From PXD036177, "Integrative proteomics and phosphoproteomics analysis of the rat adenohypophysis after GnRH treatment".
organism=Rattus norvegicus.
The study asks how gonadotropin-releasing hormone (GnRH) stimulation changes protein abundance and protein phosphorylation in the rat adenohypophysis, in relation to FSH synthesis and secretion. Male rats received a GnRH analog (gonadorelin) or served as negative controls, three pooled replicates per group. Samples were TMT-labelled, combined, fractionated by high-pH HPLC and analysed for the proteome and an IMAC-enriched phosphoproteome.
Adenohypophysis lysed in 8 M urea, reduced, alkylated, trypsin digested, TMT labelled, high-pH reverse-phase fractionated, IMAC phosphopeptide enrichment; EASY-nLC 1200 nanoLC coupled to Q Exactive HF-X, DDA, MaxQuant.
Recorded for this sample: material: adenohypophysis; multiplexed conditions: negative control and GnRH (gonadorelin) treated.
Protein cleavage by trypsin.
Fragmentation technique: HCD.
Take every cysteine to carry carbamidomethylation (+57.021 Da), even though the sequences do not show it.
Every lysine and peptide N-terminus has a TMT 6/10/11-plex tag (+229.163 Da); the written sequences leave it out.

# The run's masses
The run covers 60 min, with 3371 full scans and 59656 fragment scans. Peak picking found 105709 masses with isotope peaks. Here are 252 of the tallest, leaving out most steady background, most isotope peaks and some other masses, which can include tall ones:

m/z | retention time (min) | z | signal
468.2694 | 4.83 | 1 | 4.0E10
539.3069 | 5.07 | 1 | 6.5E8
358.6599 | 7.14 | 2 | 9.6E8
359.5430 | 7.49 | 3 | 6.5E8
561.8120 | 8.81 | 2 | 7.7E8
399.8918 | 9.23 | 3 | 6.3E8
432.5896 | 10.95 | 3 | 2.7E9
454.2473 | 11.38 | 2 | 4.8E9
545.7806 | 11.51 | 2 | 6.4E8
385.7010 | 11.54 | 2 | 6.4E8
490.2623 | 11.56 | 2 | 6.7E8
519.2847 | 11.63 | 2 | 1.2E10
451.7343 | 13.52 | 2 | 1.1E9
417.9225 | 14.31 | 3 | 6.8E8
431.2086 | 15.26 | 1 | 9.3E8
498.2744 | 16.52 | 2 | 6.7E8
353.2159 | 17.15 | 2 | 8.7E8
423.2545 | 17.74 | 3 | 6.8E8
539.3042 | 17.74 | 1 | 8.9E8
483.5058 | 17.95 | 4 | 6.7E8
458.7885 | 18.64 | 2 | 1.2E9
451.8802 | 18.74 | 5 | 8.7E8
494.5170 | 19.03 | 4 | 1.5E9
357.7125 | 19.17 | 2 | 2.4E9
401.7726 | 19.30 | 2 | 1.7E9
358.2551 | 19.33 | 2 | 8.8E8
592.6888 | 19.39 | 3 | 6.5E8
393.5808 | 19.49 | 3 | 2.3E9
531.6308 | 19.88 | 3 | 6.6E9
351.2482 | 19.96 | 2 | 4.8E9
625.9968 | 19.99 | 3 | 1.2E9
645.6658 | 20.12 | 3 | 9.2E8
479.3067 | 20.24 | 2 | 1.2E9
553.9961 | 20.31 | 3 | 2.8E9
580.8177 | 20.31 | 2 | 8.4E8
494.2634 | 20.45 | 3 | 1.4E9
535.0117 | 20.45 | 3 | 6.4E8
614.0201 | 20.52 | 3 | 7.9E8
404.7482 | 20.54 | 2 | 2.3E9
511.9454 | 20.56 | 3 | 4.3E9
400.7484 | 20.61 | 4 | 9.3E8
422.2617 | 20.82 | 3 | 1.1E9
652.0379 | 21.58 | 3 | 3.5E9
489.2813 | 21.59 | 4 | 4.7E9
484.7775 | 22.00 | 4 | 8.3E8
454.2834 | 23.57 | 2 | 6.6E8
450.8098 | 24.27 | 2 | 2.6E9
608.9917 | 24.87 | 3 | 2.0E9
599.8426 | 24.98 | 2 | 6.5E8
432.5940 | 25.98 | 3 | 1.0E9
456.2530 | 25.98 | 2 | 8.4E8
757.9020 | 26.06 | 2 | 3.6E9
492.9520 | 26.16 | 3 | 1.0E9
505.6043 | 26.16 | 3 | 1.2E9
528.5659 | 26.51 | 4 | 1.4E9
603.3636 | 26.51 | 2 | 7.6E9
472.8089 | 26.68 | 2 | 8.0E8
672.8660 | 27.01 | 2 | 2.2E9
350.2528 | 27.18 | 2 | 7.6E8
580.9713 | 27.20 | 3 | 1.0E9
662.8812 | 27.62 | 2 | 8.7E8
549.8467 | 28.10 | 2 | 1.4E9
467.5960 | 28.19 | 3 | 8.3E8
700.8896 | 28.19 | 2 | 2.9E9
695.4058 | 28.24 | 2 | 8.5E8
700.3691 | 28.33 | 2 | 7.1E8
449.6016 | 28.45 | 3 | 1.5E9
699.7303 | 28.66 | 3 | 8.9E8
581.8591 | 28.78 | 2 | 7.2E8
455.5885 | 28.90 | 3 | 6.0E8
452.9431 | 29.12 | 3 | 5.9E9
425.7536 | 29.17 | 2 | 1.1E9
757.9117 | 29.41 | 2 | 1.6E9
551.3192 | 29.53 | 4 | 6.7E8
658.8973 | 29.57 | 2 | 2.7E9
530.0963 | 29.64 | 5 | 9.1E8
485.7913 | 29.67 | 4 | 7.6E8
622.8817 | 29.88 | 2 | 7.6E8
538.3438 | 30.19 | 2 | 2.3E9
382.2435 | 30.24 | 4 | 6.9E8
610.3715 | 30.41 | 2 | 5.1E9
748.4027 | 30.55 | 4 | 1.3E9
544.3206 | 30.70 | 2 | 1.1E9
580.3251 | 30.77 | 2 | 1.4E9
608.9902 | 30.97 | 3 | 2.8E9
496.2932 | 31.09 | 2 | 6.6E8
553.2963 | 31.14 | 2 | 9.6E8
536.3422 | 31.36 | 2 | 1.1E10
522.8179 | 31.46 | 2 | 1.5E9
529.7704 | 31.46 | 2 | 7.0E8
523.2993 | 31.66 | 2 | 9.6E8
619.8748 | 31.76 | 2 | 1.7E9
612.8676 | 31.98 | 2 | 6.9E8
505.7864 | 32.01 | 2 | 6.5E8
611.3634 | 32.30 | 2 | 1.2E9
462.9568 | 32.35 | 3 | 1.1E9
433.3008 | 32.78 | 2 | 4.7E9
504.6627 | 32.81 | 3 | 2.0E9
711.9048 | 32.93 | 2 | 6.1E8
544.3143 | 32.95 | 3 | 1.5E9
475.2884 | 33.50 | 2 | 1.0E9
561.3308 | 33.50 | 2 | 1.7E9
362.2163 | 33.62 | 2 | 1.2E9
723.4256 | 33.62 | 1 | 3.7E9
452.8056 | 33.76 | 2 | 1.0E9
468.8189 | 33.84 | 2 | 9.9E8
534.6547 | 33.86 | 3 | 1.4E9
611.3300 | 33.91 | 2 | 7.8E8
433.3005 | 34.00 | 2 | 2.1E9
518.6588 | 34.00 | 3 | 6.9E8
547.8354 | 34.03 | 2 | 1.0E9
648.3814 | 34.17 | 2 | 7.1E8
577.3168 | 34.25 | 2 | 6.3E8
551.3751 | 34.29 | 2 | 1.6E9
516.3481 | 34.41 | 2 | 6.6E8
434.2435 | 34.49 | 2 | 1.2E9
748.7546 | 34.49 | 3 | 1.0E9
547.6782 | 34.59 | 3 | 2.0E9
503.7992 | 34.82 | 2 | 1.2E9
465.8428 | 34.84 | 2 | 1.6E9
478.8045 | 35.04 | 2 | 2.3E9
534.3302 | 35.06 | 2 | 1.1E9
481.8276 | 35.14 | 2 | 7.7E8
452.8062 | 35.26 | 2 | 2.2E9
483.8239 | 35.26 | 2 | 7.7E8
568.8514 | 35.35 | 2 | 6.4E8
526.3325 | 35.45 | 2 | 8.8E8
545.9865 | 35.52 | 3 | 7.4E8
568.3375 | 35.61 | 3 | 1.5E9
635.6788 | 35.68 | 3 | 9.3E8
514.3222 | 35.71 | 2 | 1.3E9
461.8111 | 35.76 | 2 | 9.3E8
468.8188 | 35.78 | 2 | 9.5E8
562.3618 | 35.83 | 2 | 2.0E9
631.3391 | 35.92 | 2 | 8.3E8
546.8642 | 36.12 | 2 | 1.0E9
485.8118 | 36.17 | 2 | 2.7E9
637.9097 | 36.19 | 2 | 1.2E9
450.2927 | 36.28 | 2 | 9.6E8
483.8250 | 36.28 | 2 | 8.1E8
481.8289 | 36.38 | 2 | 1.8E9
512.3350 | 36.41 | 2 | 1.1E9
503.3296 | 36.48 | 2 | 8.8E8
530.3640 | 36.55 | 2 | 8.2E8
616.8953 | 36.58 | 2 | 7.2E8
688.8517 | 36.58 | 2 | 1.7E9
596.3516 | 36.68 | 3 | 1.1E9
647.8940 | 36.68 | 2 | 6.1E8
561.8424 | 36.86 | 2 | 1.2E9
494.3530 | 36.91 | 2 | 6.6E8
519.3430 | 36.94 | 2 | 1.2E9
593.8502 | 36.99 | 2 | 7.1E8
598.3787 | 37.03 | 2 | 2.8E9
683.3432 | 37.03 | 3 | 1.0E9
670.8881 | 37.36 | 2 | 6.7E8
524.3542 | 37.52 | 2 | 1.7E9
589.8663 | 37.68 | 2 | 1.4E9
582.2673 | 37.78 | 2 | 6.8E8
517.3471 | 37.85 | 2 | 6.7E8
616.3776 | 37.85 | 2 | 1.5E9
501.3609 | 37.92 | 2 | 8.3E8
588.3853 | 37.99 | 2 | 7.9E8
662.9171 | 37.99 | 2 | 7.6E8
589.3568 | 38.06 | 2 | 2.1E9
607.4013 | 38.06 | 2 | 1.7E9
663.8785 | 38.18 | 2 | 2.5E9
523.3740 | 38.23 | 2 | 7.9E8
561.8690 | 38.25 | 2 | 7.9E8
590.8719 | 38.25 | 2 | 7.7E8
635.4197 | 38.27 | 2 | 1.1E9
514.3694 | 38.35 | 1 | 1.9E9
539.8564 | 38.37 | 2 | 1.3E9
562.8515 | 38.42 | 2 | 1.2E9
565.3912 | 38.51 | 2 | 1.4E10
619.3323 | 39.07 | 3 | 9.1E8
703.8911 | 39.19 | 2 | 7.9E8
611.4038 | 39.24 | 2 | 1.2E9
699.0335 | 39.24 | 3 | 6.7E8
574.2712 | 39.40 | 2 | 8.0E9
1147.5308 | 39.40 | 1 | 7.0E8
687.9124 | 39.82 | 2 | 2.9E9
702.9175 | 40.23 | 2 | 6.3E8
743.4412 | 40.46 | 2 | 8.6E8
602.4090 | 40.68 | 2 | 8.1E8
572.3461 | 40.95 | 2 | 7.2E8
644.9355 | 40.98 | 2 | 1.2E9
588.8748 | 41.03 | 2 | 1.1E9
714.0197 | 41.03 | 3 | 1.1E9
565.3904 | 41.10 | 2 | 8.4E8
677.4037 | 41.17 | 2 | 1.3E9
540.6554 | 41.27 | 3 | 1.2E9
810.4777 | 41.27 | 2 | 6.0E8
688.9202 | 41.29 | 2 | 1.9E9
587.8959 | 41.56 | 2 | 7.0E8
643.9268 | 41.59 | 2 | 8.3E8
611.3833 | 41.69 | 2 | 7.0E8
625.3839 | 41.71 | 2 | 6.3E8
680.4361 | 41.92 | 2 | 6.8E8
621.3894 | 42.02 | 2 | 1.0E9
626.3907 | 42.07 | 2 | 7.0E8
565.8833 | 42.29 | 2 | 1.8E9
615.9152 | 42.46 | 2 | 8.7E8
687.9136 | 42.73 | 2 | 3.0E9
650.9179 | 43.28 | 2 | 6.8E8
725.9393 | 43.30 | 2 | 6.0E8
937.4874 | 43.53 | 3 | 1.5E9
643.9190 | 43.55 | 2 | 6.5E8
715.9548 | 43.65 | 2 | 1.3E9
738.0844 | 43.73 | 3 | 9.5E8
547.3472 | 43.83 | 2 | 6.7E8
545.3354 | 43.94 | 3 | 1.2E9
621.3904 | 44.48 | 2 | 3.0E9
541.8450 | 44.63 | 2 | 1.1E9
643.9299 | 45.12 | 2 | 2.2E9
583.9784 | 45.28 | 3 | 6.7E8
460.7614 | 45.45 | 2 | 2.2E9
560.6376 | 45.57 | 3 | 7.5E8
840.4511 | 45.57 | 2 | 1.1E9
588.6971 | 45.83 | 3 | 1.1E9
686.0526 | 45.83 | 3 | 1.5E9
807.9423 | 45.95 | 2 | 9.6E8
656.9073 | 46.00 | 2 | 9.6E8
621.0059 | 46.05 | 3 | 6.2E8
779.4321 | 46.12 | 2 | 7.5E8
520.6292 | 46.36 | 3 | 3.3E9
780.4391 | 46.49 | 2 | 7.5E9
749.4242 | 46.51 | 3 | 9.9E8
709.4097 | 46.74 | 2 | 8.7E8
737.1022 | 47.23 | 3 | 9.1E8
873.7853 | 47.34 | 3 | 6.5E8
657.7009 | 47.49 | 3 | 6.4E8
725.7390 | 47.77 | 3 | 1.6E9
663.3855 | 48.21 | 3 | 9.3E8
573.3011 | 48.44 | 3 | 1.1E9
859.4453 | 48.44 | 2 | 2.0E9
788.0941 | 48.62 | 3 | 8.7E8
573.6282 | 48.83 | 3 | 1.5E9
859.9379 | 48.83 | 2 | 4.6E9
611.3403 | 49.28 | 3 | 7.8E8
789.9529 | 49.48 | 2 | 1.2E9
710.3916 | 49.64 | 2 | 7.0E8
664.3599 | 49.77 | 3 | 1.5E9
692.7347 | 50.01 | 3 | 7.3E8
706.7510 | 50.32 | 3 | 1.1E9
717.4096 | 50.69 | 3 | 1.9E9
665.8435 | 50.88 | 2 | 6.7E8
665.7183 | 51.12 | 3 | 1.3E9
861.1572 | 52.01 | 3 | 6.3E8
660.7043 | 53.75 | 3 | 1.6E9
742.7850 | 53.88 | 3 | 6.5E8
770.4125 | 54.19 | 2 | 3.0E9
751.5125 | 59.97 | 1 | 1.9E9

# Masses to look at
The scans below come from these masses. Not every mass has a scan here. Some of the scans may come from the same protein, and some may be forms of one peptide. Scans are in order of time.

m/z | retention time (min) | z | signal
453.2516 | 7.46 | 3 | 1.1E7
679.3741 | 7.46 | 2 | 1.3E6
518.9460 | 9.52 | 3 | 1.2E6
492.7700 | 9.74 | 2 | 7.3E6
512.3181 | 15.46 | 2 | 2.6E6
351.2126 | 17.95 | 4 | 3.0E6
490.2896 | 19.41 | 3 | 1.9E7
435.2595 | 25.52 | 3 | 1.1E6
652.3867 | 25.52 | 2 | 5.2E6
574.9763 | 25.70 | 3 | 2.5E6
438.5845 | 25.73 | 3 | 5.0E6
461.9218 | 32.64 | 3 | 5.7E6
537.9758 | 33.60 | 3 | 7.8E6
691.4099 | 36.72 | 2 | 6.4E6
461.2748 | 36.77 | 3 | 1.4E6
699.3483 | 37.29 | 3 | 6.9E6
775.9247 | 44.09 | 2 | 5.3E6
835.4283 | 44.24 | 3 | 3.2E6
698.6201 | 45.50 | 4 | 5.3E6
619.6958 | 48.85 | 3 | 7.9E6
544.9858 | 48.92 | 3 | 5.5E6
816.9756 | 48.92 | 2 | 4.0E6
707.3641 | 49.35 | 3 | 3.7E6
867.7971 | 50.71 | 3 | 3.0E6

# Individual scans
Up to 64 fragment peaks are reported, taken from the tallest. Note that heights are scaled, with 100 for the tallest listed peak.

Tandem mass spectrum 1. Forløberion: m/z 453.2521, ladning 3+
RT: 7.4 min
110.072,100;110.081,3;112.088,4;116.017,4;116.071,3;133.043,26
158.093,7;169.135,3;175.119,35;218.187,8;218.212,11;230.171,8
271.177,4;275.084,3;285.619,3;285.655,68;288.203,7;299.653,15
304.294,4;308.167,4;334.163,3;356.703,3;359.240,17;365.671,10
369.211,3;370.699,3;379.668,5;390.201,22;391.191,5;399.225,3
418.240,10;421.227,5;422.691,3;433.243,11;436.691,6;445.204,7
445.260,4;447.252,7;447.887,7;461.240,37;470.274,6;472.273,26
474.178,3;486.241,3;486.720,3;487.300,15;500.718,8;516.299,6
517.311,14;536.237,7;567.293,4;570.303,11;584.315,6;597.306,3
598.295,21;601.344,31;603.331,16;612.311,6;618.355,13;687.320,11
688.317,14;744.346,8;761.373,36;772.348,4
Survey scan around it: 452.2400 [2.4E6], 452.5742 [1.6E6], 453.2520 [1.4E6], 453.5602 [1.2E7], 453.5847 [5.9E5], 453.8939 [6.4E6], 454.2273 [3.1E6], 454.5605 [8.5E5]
Matched peaks: 175.12 -> y1 +R; 418.24 -> y4 +ATA; 517.31 -> y5 +V; 618.36 -> y6 +T; 445.26 -> b2 +NT; 516.30 -> b3 +A; 603.33 -> b4 +S; 370.70 -> b5(2+) +H; 421.23 -> b6(2+) +T; 158.09 -> y1-17; 369.21 -> y7-18(2+); 447.25 -> parent-18(3+); 110.07 -> H immonium; 112.09 -> R-17 immonium; 230.17 -> whole tag
Best match: NTASHTVATAR 99%
Source protein: Solute carrier family 12 member 7 (Slc12a7, Q5RK27)

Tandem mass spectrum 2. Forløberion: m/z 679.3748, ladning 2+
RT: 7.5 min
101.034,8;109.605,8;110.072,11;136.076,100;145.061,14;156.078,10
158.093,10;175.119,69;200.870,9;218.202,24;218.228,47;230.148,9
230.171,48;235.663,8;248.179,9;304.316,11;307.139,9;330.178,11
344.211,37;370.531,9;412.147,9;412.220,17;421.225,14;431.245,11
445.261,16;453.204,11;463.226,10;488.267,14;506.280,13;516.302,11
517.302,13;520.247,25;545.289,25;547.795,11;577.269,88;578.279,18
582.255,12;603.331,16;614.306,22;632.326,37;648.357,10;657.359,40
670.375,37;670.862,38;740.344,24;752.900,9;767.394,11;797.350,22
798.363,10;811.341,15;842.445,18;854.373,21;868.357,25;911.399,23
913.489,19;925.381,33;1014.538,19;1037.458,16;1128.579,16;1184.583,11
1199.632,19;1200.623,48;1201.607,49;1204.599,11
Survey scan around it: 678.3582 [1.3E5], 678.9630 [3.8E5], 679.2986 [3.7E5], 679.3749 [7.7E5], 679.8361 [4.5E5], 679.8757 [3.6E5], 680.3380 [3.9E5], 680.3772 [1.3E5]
The same neutral mass as scan 1, in a different charge state and at about the same time. The peaks in common include that scan's b2, b3, b4, b6(2+), y1 and y5.
Matched peaks: 175.12 -> y1 +R; 517.30 -> y5; 842.45 -> y8 +SHT; 913.49 -> y9 +A; 1014.54 -> y10 +T; 344.21 -> b1 +N; 445.26 -> b2 +T; 516.30 -> b3 +A; 603.33 -> b4 +S; 421.23 -> b6(2+) +HT; 506.28 -> b8(2+) +VA; 158.09 -> y1-17; 330.18 -> y3-17; 412.22 -> b6-18(2+); 547.80 -> b9-18(2+); 670.38 -> parent-18(2+); 670.86 -> parent-17(2+); 110.07 -> H immonium; 230.17 -> whole tag
Best match: NTASHTVATAR 99%
Source protein: Solute carrier family 12 member 7 (Slc12a7, Q5RK27)

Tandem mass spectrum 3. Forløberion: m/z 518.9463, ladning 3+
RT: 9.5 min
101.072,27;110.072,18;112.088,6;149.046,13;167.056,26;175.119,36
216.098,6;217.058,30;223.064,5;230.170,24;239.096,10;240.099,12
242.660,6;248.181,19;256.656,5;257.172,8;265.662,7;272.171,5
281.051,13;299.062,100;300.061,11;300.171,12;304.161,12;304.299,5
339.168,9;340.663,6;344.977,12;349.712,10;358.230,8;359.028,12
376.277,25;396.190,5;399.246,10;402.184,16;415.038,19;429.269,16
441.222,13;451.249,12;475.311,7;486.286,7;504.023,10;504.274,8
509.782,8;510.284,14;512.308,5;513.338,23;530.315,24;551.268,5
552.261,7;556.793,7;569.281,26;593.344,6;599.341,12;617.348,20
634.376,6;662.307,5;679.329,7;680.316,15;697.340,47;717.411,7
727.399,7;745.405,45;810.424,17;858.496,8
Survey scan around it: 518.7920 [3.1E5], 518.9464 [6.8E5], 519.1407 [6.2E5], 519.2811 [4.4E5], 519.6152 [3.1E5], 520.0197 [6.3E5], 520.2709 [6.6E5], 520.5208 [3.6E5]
Matched peaks: 175.12 -> y1 +R; 304.16 -> y2 +E; 441.22 -> y3 +H; 569.28 -> y4 +Q; 697.34 -> y5 +Q; 810.42 -> y6 +I; 358.23 -> b1 +Q; 429.27 -> b2 +A; 530.32 -> b3 +T; 617.35 -> b4 +S; 745.41 -> b5 +Q; 858.50 -> b6 +I; 551.27 -> y4-18; 679.33 -> y5-18; 680.32 -> y5-17; 340.66 -> y5-17(2+); 512.31 -> b3-18; 599.34 -> b4-18; 727.40 -> b5-18; 717.41 -> a5; 101.07 -> Q immonium; 110.07 -> H immonium; 112.09 -> R-17 immonium; 230.17 -> whole tag
Best match: QATSQIQQHER 99%
Source protein: Spectrin repeat containing nuclear envelope protein 1 (Syne1, A0ABK0LEP2)

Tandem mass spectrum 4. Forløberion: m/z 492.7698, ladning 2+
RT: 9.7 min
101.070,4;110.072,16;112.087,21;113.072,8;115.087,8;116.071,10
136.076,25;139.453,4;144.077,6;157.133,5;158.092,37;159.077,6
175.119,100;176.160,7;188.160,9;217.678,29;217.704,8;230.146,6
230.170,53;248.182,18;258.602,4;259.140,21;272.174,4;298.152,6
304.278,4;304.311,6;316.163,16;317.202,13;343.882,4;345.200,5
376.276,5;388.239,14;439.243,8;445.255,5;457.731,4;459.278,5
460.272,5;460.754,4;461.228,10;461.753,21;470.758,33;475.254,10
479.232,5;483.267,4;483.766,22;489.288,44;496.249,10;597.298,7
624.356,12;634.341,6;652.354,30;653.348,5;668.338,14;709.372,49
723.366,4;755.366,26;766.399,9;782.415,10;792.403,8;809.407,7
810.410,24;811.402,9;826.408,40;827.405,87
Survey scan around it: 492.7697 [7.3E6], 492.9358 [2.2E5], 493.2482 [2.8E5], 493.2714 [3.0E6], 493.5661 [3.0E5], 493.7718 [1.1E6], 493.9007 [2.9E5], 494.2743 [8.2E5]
Matched peaks: 175.12 -> y1 +R; 496.25 -> y4 +YGT; 597.30 -> y5 +T; 668.34 -> y6 +A; 317.20 -> b1 +S; 388.24 -> b2 +A; 489.29 -> b3 +T; 652.35 -> b4 +Y; 709.37 -> b5 +G; 810.41 -> b6 +T; 158.09 -> y1-17; 259.14 -> y2-17; 316.16 -> y3-17; 479.23 -> y4-17; 634.34 -> b4-18; 792.40 -> b6-18; 624.36 -> a4; 483.77 -> parent-18(2+); 159.08 -> internal-GT; 112.09 -> R-17 immonium; 136.08 -> Y immonium; 230.17 -> whole tag
Best match: SATYGTR 99%
Source protein: Transport and golgi organization 2 homolog (Tango2, A0A8I6G5G3)

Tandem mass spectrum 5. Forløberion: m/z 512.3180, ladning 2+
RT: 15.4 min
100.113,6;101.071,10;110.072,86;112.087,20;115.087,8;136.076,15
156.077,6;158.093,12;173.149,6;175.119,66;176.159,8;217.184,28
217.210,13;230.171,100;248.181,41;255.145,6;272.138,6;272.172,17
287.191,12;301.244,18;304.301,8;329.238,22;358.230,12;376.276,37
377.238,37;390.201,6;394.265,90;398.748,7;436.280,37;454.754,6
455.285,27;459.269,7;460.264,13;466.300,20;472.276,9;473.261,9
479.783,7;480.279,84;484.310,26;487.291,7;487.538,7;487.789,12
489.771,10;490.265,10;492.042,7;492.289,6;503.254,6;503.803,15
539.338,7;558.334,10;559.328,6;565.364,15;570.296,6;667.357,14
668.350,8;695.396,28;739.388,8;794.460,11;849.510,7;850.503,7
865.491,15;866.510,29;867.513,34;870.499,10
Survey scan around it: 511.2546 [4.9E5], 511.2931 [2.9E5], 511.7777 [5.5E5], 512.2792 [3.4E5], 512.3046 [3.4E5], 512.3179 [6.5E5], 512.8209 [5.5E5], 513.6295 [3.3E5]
Matched peaks: 175.12 -> y1 +R; 459.27 -> y4 +IGN; 558.33 -> y5 +V; 695.40 -> y6 +H; 329.24 -> b1 +V; 466.30 -> b2 +H; 565.36 -> b3 +V; 849.51 -> b6 +IGN; 158.09 -> y1-17; 272.14 -> y2-17; 301.24 -> a1; 503.80 -> parent-17(2+); 110.07 -> H immonium; 112.09 -> R-17 immonium; 230.17 -> whole tag
Best match: VHVIGNR 80%
Source protein: Spectrin repeat containing nuclear envelope protein 1 (Syne1, A0ABK0LEP2), if the peptide is right

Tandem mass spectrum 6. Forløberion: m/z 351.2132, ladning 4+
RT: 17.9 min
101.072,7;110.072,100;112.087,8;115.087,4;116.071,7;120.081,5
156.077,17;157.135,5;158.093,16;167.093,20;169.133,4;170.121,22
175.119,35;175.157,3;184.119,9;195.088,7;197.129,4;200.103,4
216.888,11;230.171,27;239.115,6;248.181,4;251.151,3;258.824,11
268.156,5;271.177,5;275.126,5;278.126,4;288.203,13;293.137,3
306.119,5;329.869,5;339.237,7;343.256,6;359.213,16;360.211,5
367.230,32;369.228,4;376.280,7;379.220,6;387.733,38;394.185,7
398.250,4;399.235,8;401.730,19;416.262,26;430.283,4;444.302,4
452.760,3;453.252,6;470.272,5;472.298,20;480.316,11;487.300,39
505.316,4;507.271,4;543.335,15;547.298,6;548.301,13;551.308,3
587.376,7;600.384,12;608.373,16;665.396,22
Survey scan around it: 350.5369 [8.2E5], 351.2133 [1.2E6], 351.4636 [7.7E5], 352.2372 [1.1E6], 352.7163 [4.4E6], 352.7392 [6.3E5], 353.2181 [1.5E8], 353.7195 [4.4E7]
Matched peaks: 175.12 -> y1 +R; 288.20 -> y2 +L; 416.26 -> y3 +Q; 487.30 -> y4 +A; 600.38 -> y5 +L; 369.23 -> y6(2+) +H; 367.23 -> b1 +H; 184.12 -> b1(2+); 480.32 -> b2 +L; 608.37 -> b3 +Q; 665.40 -> b4 +G; 401.73 -> b5(2+) +H; 268.16 -> b5(3+); 158.09 -> y1-17; 271.18 -> y2-17; 398.25 -> y3-18; 399.24 -> y3-17; 470.27 -> y4-17; 453.25 -> y8-17(2+); 339.24 -> a1; 167.09 -> internal-GH-28; 195.09 -> internal-GH; 200.10 -> internal-AQ; 251.15 -> internal-HL; 101.07 -> Q immonium; 110.07 -> H immonium; 112.09 -> R-17 immonium; 230.17 -> whole tag
Best match: HLQGHLAQLR 99%
Source protein: Spectrin repeat containing nuclear envelope protein 1 (Syne1, A0ABK0LEP2)

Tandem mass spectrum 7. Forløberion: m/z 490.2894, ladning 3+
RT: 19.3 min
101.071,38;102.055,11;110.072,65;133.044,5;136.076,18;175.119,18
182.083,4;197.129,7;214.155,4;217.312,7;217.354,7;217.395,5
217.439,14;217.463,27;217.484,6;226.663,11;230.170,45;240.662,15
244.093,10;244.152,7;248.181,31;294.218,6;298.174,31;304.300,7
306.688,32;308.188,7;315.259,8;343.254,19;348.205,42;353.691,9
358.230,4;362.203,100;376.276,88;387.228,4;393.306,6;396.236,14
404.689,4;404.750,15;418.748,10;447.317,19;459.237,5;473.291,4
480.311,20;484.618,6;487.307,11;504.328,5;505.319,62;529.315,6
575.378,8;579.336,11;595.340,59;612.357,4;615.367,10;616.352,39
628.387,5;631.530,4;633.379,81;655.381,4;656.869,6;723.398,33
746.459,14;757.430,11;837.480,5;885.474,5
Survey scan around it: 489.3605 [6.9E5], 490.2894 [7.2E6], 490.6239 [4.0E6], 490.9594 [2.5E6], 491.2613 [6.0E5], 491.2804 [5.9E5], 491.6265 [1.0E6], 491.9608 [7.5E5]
Matched peaks: 376.28 -> y1 +K; 505.32 -> y2 +E; 633.38 -> y3 +Q; 746.46 -> y4 +I; 343.25 -> b1 +I; 480.31 -> b2 +H; 240.66 -> b2(2+); 595.34 -> b3 +D; 298.17 -> b3(2+); 723.40 -> b4 +Q; 362.20 -> b4(2+); 418.75 -> b5(2+) +I; 487.31 -> y2-18; 615.37 -> y3-18; 616.35 -> y3-17; 308.19 -> y3-18(2+); 353.69 -> b4-17(2+); 315.26 -> a1; 484.62 -> parent-17(3+); 244.09 -> internal-DQ; 101.07 -> Q immonium; 102.06 -> E immonium; 110.07 -> H immonium; 230.17 -> whole tag
Best match: IHDQIQEK 99%
Source protein: Spectrin repeat containing nuclear envelope protein 1 (Syne1, A0ABK0LEP2)

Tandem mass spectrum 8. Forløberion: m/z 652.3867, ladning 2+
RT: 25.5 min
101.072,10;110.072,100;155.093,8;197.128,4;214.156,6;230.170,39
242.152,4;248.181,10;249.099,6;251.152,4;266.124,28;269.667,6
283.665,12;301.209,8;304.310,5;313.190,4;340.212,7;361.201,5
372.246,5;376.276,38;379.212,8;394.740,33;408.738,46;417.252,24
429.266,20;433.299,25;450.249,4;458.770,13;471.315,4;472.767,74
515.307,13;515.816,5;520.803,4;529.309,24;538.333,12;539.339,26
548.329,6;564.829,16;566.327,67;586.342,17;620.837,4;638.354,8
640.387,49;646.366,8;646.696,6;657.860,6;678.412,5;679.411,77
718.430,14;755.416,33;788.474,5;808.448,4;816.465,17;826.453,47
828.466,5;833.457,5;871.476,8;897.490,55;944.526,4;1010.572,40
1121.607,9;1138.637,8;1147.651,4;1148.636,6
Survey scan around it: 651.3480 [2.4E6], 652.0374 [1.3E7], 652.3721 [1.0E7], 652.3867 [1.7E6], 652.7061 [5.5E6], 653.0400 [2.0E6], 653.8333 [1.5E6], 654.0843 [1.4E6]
Matched peaks: 376.28 -> y1 +K; 433.30 -> y2 +G; 548.33 -> y3 +D; 718.43 -> y5 +GI; 301.21 -> b1 +A; 586.34 -> b4 +VGE; 871.48 -> b7 +GID; 230.17 -> whole tag
Best match: AVGEGIDGK 90%
Source protein: Microtubule-associated protein 10 (Map10, D3ZAP3)
Likely interfering peptide: AQHLHQLAADTYK [z=3] - 429.27 -> b2; 539.34 -> y2; 566.33 -> b3; 640.39 -> y3; 679.41 -> b4; 755.42 -> y4; 816.47 -> b5; 826.45 -> y5; 897.49 -> y6; 944.53 -> b6; 1010.57 -> y7; 1138.64 -> y8

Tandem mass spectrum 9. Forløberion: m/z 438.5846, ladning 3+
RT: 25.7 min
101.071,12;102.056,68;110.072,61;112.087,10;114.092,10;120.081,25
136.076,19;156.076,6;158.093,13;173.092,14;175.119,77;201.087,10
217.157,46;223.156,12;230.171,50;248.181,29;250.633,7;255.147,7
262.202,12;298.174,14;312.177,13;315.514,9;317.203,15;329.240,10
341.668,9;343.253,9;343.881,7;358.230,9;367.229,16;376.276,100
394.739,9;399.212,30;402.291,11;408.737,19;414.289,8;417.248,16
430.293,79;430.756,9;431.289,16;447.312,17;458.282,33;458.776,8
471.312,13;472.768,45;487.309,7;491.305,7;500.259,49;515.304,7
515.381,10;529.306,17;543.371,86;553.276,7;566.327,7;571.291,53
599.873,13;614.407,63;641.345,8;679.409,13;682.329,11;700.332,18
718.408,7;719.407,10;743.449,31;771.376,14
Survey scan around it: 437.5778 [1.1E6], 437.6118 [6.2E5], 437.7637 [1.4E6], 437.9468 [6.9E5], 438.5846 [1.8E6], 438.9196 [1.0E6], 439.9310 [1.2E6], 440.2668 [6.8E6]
Matched peaks: 175.12 -> y1 +R; 312.18 -> y2 +H; 399.21 -> y3 +S; 500.26 -> y4 +T; 250.63 -> y4(2+); 571.29 -> y5 +A; 700.33 -> y6 +E; 771.38 -> y7 +A; 317.20 -> b1 +S; 543.37 -> b3 +LL; 614.41 -> b4 +A; 743.45 -> b5 +E; 158.09 -> y1-17; 682.33 -> y6-18; 341.67 -> y6-18(2+); 402.29 -> a2; 515.38 -> a3; 173.09 -> internal-AT; 201.09 -> internal-AE; 102.06 -> E immonium; 110.07 -> H immonium; 112.09 -> R-17 immonium; 230.17 -> whole tag
Best match: SLLAEATSHR 99%
Source protein: Spectrin repeat containing nuclear envelope protein 1 (Syne1, A0ABK0LEP2)

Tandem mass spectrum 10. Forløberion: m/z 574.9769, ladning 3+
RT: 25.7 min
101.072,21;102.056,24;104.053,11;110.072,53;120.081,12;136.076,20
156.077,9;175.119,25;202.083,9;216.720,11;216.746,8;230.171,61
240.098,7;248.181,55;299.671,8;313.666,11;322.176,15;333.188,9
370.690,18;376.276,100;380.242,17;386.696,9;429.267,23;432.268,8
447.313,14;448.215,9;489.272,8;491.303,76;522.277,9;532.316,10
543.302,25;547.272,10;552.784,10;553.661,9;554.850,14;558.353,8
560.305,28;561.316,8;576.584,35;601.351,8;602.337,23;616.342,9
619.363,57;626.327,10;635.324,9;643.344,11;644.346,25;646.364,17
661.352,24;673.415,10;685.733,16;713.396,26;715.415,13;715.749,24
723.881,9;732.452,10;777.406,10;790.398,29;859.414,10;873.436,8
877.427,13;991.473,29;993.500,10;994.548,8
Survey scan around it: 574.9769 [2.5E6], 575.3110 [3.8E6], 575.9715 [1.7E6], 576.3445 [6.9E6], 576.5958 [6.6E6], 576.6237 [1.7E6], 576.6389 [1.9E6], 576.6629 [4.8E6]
Matched peaks: 376.28 -> y1 +K; 491.30 -> y2 +D; 619.36 -> y3 +Q; 732.45 -> y4 +L; 429.27 -> b2 +AQ; 560.31 -> b3 +M; 661.35 -> b4 +T; 790.40 -> b5 +E; 877.43 -> b6 +S; 991.47 -> b7 +N; 601.35 -> y3-18; 602.34 -> y3-17; 715.42 -> y4-17; 643.34 -> b4-18; 859.41 -> b6-18; 532.32 -> a3; 101.07 -> Q immonium; 102.06 -> E immonium; 104.05 -> M immonium; 230.17 -> whole tag
Best match: AQMTESNLQDK 99%
Source protein: Spectrin repeat containing nuclear envelope protein 1 (Syne1, A0ABK0LEP2)

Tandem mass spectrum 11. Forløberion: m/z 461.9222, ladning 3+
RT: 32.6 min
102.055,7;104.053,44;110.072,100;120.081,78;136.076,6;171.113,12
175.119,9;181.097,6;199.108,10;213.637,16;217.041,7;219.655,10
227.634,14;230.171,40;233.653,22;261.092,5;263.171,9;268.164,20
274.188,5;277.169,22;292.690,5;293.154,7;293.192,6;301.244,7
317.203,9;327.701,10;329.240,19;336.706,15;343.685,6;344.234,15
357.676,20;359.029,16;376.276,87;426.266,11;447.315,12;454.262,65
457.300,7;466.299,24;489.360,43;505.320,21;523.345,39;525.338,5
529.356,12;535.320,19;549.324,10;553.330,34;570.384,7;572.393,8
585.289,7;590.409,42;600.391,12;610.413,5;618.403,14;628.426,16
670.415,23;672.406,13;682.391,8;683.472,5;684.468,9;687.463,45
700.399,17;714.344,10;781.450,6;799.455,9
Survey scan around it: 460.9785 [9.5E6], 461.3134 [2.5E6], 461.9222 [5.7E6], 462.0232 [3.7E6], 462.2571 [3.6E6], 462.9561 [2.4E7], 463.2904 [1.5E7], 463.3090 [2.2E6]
Matched peaks: 376.28 -> y1 +K; 523.35 -> y2 +F; 670.42 -> y3 +F; 799.46 -> y4 +E; 317.20 -> b1 +S; 454.26 -> b2 +H; 227.63 -> b2(2+); 293.15 -> b3(2+) +M; 714.34 -> b4 +E; 357.68 -> b4(2+); 781.45 -> y4-18; 426.27 -> a2; 261.09 -> internal-ME; 102.06 -> E immonium; 104.05 -> M immonium; 110.07 -> H immonium; 120.08 -> F immonium; 230.17 -> whole tag
Best match: SHMEFFK 99%
Source protein: Spectrin repeat containing nuclear envelope protein 1 (Syne1, A0ABK0LEP2)

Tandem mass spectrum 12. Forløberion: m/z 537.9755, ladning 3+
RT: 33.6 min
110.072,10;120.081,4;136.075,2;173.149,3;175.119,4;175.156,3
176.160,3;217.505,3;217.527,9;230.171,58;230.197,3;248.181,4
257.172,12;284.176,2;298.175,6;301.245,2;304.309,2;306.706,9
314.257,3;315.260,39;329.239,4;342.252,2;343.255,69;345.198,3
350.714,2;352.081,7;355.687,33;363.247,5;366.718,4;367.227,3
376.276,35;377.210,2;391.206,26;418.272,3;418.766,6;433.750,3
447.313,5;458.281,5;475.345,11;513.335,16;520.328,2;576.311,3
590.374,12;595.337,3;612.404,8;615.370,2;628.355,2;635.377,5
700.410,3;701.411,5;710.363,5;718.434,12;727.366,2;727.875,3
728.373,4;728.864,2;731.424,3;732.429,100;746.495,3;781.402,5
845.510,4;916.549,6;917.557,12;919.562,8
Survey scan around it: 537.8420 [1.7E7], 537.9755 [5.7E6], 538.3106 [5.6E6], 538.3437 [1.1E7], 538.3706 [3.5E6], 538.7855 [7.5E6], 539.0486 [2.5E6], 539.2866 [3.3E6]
Matched peaks: 376.28 -> y1 +K; 475.35 -> y2 +V; 590.37 -> y3 +D; 718.43 -> y4 +Q; 345.20 -> b1 +D; 458.28 -> b2 +L; 595.34 -> b3 +H; 298.18 -> b3(2+); 710.36 -> b4 +D; 355.69 -> b4(2+); 781.40 -> b5 +A; 391.21 -> b5(2+); 700.41 -> y4-18; 701.41 -> y4-17; 350.71 -> y4-18(2+); 110.07 -> H immonium; 230.17 -> whole tag
Best match: DLHDAIQDVK 99%
Source protein: Spectrin repeat containing nuclear envelope protein 1 (Syne1, A0ABK0LEP2)

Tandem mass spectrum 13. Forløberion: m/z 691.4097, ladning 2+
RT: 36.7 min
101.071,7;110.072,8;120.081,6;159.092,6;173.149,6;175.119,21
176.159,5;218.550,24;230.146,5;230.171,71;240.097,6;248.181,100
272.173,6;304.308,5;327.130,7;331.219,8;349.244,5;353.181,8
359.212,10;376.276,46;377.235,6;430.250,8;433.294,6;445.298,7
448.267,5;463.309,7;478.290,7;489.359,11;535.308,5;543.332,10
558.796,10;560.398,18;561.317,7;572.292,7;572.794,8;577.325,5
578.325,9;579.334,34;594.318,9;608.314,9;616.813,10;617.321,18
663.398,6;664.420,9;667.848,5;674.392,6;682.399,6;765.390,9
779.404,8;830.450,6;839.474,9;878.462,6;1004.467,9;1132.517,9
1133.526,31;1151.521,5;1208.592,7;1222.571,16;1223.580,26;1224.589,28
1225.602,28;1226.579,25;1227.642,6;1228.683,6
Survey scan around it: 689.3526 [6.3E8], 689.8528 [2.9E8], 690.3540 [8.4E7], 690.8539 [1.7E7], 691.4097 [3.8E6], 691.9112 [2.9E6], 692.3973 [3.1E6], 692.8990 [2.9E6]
Matched peaks: 376.28 -> y1 +K; 463.31 -> y2 +S; 839.47 -> y6; 359.21 -> b1 +E; 430.25 -> b2 +A; 543.33 -> b3 +L; 445.30 -> y2-18; 331.22 -> a1; 682.40 -> parent-18(2+); 120.08 -> F immonium; 230.17 -> whole tag
Best match: EALFSAASK 99%
Source protein: Spectrin repeat containing nuclear envelope protein 1 (Syne1, A0ABK0LEP2)

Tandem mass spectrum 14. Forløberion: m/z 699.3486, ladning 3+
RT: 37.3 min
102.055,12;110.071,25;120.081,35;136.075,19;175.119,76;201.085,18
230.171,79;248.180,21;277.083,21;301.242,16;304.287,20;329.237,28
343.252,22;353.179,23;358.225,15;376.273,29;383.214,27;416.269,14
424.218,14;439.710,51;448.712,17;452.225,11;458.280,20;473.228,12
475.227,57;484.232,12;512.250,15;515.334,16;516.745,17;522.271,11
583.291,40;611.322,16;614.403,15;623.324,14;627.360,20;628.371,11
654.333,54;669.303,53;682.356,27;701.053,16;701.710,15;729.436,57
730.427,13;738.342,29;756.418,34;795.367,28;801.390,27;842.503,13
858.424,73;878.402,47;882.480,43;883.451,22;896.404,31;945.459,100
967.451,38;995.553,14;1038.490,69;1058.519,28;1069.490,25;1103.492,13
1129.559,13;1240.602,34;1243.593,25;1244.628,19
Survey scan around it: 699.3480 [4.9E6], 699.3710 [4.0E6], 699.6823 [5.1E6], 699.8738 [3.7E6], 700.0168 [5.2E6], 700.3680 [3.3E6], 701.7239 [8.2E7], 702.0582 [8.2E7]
Matched peaks: 175.12 -> y1 +R; 383.21 -> y3 +AH; 512.25 -> y4 +E; 583.29 -> y5 +A; 654.33 -> y6 +A; 801.39 -> y7 +F; 858.42 -> y8 +G; 945.46 -> y9 +S; 473.23 -> y9(2+); 1058.52 -> y10 +L; 1129.56 -> y11 +A; 522.27 -> b2 +EY; 623.32 -> b3 +T; 738.34 -> b4 +D; 795.37 -> b5 +G; 896.40 -> b6 +T; 967.45 -> b7 +A; 1038.49 -> b8 +A; 878.40 -> b6-18; 201.09 -> internal-AE; 102.06 -> E immonium; 110.07 -> H immonium; 120.08 -> F immonium; 136.08 -> Y immonium; 230.17 -> whole tag
Best match: EYTDGTAALSGFAAEAHR 99%
Source protein: Spectrin repeat containing nuclear envelope protein 1 (Syne1, A0ABK0LEP2)

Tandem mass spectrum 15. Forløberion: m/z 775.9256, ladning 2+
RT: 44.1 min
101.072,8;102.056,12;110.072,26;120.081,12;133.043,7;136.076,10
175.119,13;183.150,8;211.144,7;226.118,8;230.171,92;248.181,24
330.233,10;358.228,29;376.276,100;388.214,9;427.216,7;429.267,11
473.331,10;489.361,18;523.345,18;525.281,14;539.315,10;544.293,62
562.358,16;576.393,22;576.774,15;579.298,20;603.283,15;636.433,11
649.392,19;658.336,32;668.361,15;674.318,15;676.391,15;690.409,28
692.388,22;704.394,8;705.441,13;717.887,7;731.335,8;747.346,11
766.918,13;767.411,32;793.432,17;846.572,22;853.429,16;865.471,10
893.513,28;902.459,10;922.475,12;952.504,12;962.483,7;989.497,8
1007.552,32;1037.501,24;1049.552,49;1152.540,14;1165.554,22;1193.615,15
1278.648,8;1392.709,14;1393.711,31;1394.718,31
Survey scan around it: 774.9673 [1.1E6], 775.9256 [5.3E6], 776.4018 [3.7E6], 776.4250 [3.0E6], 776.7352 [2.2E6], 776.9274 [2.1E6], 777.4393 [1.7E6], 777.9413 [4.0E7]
Matched peaks: 376.28 -> y1 +K; 562.36 -> y2 +W; 649.39 -> y3 +S; 893.51 -> y5 +PF; 1007.55 -> y6 +N; 1193.62 -> y8 +AD; 358.23 -> b1 +Q; 429.27 -> b2 +A; 544.29 -> b3 +D; 658.34 -> b4 +N; 902.46 -> b6 +PF; 989.50 -> b7 +S; 330.23 -> a1; 766.92 -> parent-18(2+); 767.41 -> parent-17(2+); 101.07 -> Q immonium; 120.08 -> F immonium; 230.17 -> whole tag
Best match: QADNPFSWK 99%
Source protein: Solute carrier family 12 member 7 (Slc12a7, Q5RK27)
Likely interfering peptide: YADLTEDQLPSCESLK [z=3] - 489.36 -> y2; 576.39 -> y3; 579.30 -> b3; 692.39 -> b4; 705.44 -> y4; 793.43 -> b5; 865.47 -> y5; 922.48 -> b6; 952.50 -> y6; 1037.50 -> b7; 1049.55 -> y7; 1165.55 -> b8; 1278.65 -> b9

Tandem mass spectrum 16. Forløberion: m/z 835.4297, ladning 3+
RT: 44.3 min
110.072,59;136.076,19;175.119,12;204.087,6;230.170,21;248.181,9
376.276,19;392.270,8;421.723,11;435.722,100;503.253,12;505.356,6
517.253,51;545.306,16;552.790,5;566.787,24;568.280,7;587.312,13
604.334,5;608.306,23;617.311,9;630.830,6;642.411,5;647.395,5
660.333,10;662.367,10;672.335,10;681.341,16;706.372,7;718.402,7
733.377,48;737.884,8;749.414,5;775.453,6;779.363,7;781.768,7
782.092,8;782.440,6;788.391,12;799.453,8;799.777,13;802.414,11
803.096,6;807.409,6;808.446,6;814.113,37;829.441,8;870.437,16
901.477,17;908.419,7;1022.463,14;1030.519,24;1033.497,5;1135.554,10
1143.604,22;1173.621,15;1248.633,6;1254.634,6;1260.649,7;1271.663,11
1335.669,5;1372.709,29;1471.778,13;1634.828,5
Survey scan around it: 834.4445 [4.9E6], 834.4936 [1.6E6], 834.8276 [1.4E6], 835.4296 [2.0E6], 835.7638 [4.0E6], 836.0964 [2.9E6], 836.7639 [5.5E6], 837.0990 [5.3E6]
Matched peaks: 175.12 -> y1 +R; 545.31 -> y4 +LQE; 660.33 -> y5 +D; 788.39 -> y6 +Q; 901.48 -> y7 +L; 1030.52 -> y8 +E; 1143.60 -> y9 +L; 1271.66 -> y10 +Q; 1372.71 -> y11 +T; 1471.78 -> y12 +V; 604.33 -> b4; 733.38 -> b5 +E; 870.44 -> b6 +H; 435.72 -> b6(2+); 1033.50 -> b7 +Y; 517.25 -> b7(2+); 566.79 -> b8(2+) +V; 617.31 -> b9(2+) +T; 681.34 -> b10(2+) +Q; 737.88 -> b11(2+) +L; 1254.63 -> y10-17; 608.31 -> b9-18(2+); 672.34 -> b10-18(2+); 110.07 -> H immonium; 136.08 -> Y immonium; 230.17 -> whole tag
Best match: AAMTEHYVTQLELQDLQER 99%
Source protein: Spectrin repeat containing nuclear envelope protein 1 (Syne1, A0ABK0LEP2)

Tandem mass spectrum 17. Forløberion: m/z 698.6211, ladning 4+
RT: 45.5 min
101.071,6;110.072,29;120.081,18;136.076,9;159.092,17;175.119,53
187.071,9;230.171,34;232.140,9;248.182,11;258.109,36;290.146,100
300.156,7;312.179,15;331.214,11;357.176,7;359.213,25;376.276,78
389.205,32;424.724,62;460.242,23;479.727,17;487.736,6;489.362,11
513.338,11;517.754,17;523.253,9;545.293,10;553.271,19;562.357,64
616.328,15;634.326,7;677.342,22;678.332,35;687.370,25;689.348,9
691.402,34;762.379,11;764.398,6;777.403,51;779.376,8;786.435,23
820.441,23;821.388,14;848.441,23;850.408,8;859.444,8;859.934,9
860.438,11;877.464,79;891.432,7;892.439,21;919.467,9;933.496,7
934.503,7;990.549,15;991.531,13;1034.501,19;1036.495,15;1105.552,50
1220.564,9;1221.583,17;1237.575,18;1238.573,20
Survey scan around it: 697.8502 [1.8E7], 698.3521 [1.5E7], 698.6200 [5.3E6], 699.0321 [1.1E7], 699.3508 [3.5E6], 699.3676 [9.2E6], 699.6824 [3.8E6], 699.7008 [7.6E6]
Matched peaks: 376.28 -> y1 +K; 513.34 -> y2 +H; 359.21 -> b1 +E; 634.33 -> b4 +SST; 762.38 -> b5 +Q; 891.43 -> b6 +E; 764.40 -> y10-17(2+); 820.44 -> y11-18(2+); 331.21 -> a1; 101.07 -> Q immonium; 110.07 -> H immonium; 136.08 -> Y immonium; 230.17 -> whole tag
Best match: ESSTQETAALQQQYEEILHK 90%
Source protein: Spectrin repeat containing nuclear envelope protein 1 (Syne1, A0ABK0LEP2)
Likely interfering peptide: EWAAVFGDDR [z=2] - 175.12 -> y1; 290.15 -> y2; 545.29 -> b2; 616.33 -> b3; 687.37 -> b4; 786.44 -> b5; 850.41 -> y8; 1105.55 -> b8

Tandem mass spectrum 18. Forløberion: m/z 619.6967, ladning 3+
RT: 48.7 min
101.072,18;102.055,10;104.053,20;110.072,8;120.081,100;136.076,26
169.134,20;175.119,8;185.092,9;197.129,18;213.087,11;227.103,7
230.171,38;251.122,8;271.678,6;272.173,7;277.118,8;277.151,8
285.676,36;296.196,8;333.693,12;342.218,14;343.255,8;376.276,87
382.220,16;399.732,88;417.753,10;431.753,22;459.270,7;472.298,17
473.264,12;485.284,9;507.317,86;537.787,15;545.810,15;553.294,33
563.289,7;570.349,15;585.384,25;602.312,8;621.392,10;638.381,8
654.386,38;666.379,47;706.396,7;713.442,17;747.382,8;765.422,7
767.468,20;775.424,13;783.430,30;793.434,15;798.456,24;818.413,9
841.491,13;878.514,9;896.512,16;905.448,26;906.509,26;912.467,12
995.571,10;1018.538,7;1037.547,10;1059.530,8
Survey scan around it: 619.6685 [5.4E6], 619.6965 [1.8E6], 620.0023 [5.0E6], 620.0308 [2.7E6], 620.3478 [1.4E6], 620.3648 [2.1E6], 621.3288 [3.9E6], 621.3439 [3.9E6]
Matched peaks: 376.28 -> y1 +K; 507.32 -> y2 +M; 767.47 -> y4 +FL; 896.51 -> y5 +E; 995.57 -> y6 +V; 553.29 -> b3 +EGH; 277.15 -> b3(2+); 666.38 -> b4 +L; 333.69 -> b4(2+); 382.22 -> b5(2+) +P; 431.75 -> b6(2+) +V; 545.81 -> b8(2+) +VE; 638.38 -> a4; 296.20 -> internal-PVV; 102.06 -> E immonium; 104.05 -> M immonium; 110.07 -> H immonium; 120.08 -> F immonium; 230.17 -> whole tag
Best match: EGHLPVVEFLMK 98%
Source protein: Cyclin-dependent kinase 4 inhibitor C (Cdkn2c, Q8R5G4)

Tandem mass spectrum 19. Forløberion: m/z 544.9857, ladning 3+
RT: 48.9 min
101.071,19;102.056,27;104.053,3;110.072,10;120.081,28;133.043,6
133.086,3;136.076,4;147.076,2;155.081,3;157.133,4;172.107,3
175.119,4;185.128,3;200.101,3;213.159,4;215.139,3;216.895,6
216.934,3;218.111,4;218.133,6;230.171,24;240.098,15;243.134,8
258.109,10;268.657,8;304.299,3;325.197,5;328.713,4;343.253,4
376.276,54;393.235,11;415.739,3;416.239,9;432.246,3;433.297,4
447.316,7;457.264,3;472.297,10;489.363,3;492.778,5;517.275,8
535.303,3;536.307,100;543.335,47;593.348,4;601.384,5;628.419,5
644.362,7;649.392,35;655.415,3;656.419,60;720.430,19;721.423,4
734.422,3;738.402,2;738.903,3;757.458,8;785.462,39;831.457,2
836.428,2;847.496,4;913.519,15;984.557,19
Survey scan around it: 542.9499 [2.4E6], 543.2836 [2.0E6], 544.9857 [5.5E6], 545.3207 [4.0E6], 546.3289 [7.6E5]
Matched peaks: 376.28 -> y1 +K; 536.31 -> y2 +C; 268.66 -> y2(2+); 649.39 -> y3 +L; 325.20 -> y3(2+); 720.43 -> y4 +A; 343.25 -> b1 +L; 472.30 -> b2 +E; 543.34 -> b3 +A; 656.42 -> b4 +L; 785.46 -> b5 +E; 913.52 -> b6 +Q; 984.56 -> b7 +A; 831.46 -> y5-17; 416.24 -> y5-17(2+); 157.13 -> internal-AL-28; 172.11 -> internal-QA-28; 185.13 -> internal-AL; 200.10 -> internal-QA; 215.14 -> internal-LE-28; 240.10 -> internal-EQ-18; 243.13 -> internal-LE; 258.11 -> internal-EQ; 101.07 -> Q immonium; 102.06 -> E immonium; 133.04 -> C(cam) immonium; 230.17 -> whole tag
Best match: LEALEQALCK 99%
Source protein: Spectrin repeat containing nuclear envelope protein 1 (Syne1, A0ABK0LEP2)

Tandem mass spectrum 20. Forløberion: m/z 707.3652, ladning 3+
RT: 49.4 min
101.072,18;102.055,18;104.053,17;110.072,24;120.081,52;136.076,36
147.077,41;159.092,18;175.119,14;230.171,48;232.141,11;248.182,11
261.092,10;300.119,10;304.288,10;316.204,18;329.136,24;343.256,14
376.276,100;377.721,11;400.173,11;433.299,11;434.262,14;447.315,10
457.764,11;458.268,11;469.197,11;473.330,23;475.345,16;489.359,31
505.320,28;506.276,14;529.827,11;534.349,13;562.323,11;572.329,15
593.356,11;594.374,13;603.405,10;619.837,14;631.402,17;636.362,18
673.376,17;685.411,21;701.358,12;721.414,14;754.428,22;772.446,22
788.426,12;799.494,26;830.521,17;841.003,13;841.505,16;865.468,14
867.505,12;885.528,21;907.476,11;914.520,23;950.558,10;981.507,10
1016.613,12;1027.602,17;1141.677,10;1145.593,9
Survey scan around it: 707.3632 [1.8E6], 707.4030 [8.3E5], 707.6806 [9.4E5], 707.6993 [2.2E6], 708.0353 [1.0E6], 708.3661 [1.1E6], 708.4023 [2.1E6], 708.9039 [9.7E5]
Matched peaks: 147.08 -> y1 +Q; 572.33 -> b3 +NEV; 685.41 -> b4 +I; 772.45 -> b5 +S; 885.53 -> b6 +L; 1145.59 -> b8 +ME; 754.43 -> b5-18; 867.51 -> b6-18; 701.36 -> parent-18(3+); 101.07 -> Q immonium; 102.06 -> E immonium; 104.05 -> M immonium; 230.17 -> whole tag
Best match: NEVISLMEAN[Deamidated]GVGGATSLQ 45%
Source protein: Cyclin-dependent kinase 4 inhibitor C (Cdkn2c, Q8R5G4), if the peptide is right

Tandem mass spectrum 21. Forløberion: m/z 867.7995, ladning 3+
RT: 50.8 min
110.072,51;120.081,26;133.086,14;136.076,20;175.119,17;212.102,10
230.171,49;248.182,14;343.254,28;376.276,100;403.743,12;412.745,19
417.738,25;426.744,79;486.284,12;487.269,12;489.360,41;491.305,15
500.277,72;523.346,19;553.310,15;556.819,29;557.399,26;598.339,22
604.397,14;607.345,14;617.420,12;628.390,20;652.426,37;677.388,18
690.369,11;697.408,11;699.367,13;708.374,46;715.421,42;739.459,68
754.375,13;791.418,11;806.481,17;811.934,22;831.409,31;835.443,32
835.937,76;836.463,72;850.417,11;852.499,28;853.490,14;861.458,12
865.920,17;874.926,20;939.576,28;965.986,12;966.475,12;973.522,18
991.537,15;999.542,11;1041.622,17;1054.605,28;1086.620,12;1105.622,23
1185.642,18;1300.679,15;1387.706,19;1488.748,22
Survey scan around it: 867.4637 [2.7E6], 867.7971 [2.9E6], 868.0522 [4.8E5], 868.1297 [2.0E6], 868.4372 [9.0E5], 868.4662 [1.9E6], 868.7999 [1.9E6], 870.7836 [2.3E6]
Matched peaks: 376.28 -> y1 +K; 489.36 -> y2 +L; 652.43 -> y3 +Y; 739.46 -> y4 +S; 939.58 -> y6 +SL; 1054.61 -> y7 +D; 1185.64 -> y8 +M; 1300.68 -> y9 +D; 1387.71 -> y10 +S; 1488.75 -> y11 +T; 628.39 -> b4; 715.42 -> b5 +S; 426.74 -> b6(2+) +H; 999.54 -> b7 +F; 500.28 -> b7(2+); 556.82 -> b8(2+) +L; 607.35 -> b9(2+) +T; 708.37 -> b11(2+) +SD; 831.41 -> b13(2+) +MD; 874.93 -> b14(2+) +S; 697.41 -> b5-18; 417.74 -> b6-18(2+); 598.34 -> b9-18(2+); 699.37 -> b11-18(2+); 865.92 -> b14-18(2+); 965.99 -> b16-18(2+); 861.46 -> parent-18(3+); 110.07 -> H immonium; 120.08 -> F immonium; 136.08 -> Y immonium; 230.17 -> whole tag
Best match: GELVSHFLTSDMDSLSYLK isolated at M+1 99%
Source protein: Transport and golgi organization 2 homolog (Tango2, A0A8I6G5G3)

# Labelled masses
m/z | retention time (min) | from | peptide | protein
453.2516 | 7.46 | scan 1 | NTASHTVATAR | Slc12a7
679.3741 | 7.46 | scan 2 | NTASHTVATAR | Slc12a7
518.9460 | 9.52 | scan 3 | QATSQIQQHER | Syne1
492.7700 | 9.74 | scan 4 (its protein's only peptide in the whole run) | SATYGTR | Tango2 (rests on one peptide)
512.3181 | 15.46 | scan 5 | VHVIGNR (uncertain) | Syne1, if the peptide is right
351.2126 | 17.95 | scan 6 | HLQGHLAQLR | Syne1
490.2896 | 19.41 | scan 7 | IHDQIQEK | Syne1
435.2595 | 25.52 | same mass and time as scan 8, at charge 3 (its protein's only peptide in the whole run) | AVGEGIDGK | Map10 (rests on one peptide)
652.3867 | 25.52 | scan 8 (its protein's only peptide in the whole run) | AVGEGIDGK | Map10 (rests on one peptide)
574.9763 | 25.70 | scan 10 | AQMTESNLQDK | Syne1
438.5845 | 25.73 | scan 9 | SLLAEATSHR | Syne1
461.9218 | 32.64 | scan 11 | SHMEFFK | Syne1
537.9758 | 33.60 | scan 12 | DLHDAIQDVK | Syne1
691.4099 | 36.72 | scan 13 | EALFSAASK | Syne1
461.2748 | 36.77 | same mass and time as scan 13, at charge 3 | EALFSAASK | Syne1
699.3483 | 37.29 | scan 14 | EYTDGTAALSGFAAEAHR | Syne1
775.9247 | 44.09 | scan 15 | QADNPFSWK | Slc12a7
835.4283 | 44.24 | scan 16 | AAMTEHYVTQLELQDLQER | Syne1
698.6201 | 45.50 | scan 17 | ESSTQETAALQQQYEEILHK | Syne1
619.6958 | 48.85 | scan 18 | EGHLPVVEFLMK | Cdkn2c
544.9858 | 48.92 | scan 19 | LEALEQALCK | Syne1
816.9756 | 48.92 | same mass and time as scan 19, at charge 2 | LEALEQALCK | Syne1
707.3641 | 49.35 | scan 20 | NEVISLMEAN[Deamidated]GVGGATSLQ (only a guess) | Cdkn2c, if the peptide is right
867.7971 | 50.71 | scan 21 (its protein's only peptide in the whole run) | GELVSHFLTSDMDSLSYLK isolated at M+1 | Tango2 (rests on one peptide)

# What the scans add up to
- Scans 1, 2 and 15: 2 peptides of Solute carrier family 12 member 7 (Slc12a7, Q5RK27). These scans cover residues 801-809 and 957-967 of its 1083 residues.
- Scans 3, 6, 7, 9, 10, 11, 12, 13, 14, 16, 17 and 19: 12 peptides of Spectrin repeat containing nuclear envelope protein 1 (Syne1, A0ABK0LEP2). These scans cover residues 327-337, 702-719, 1611-1630, 1709-1717, 1810-1819, 1896-1905, 3442-3460, 4452-4462, 5022-5028, 5350-5359, 5397-5404 and 7336-7345 of its 8820 residues. Scan 5 may belong here too.
- Scans 4 and 21: 2 peptides of Transport and golgi organization 2 homolog (Tango2, A0A8I6G5G3). These scans cover residues 89-107 and 231-237 of its 286 residues.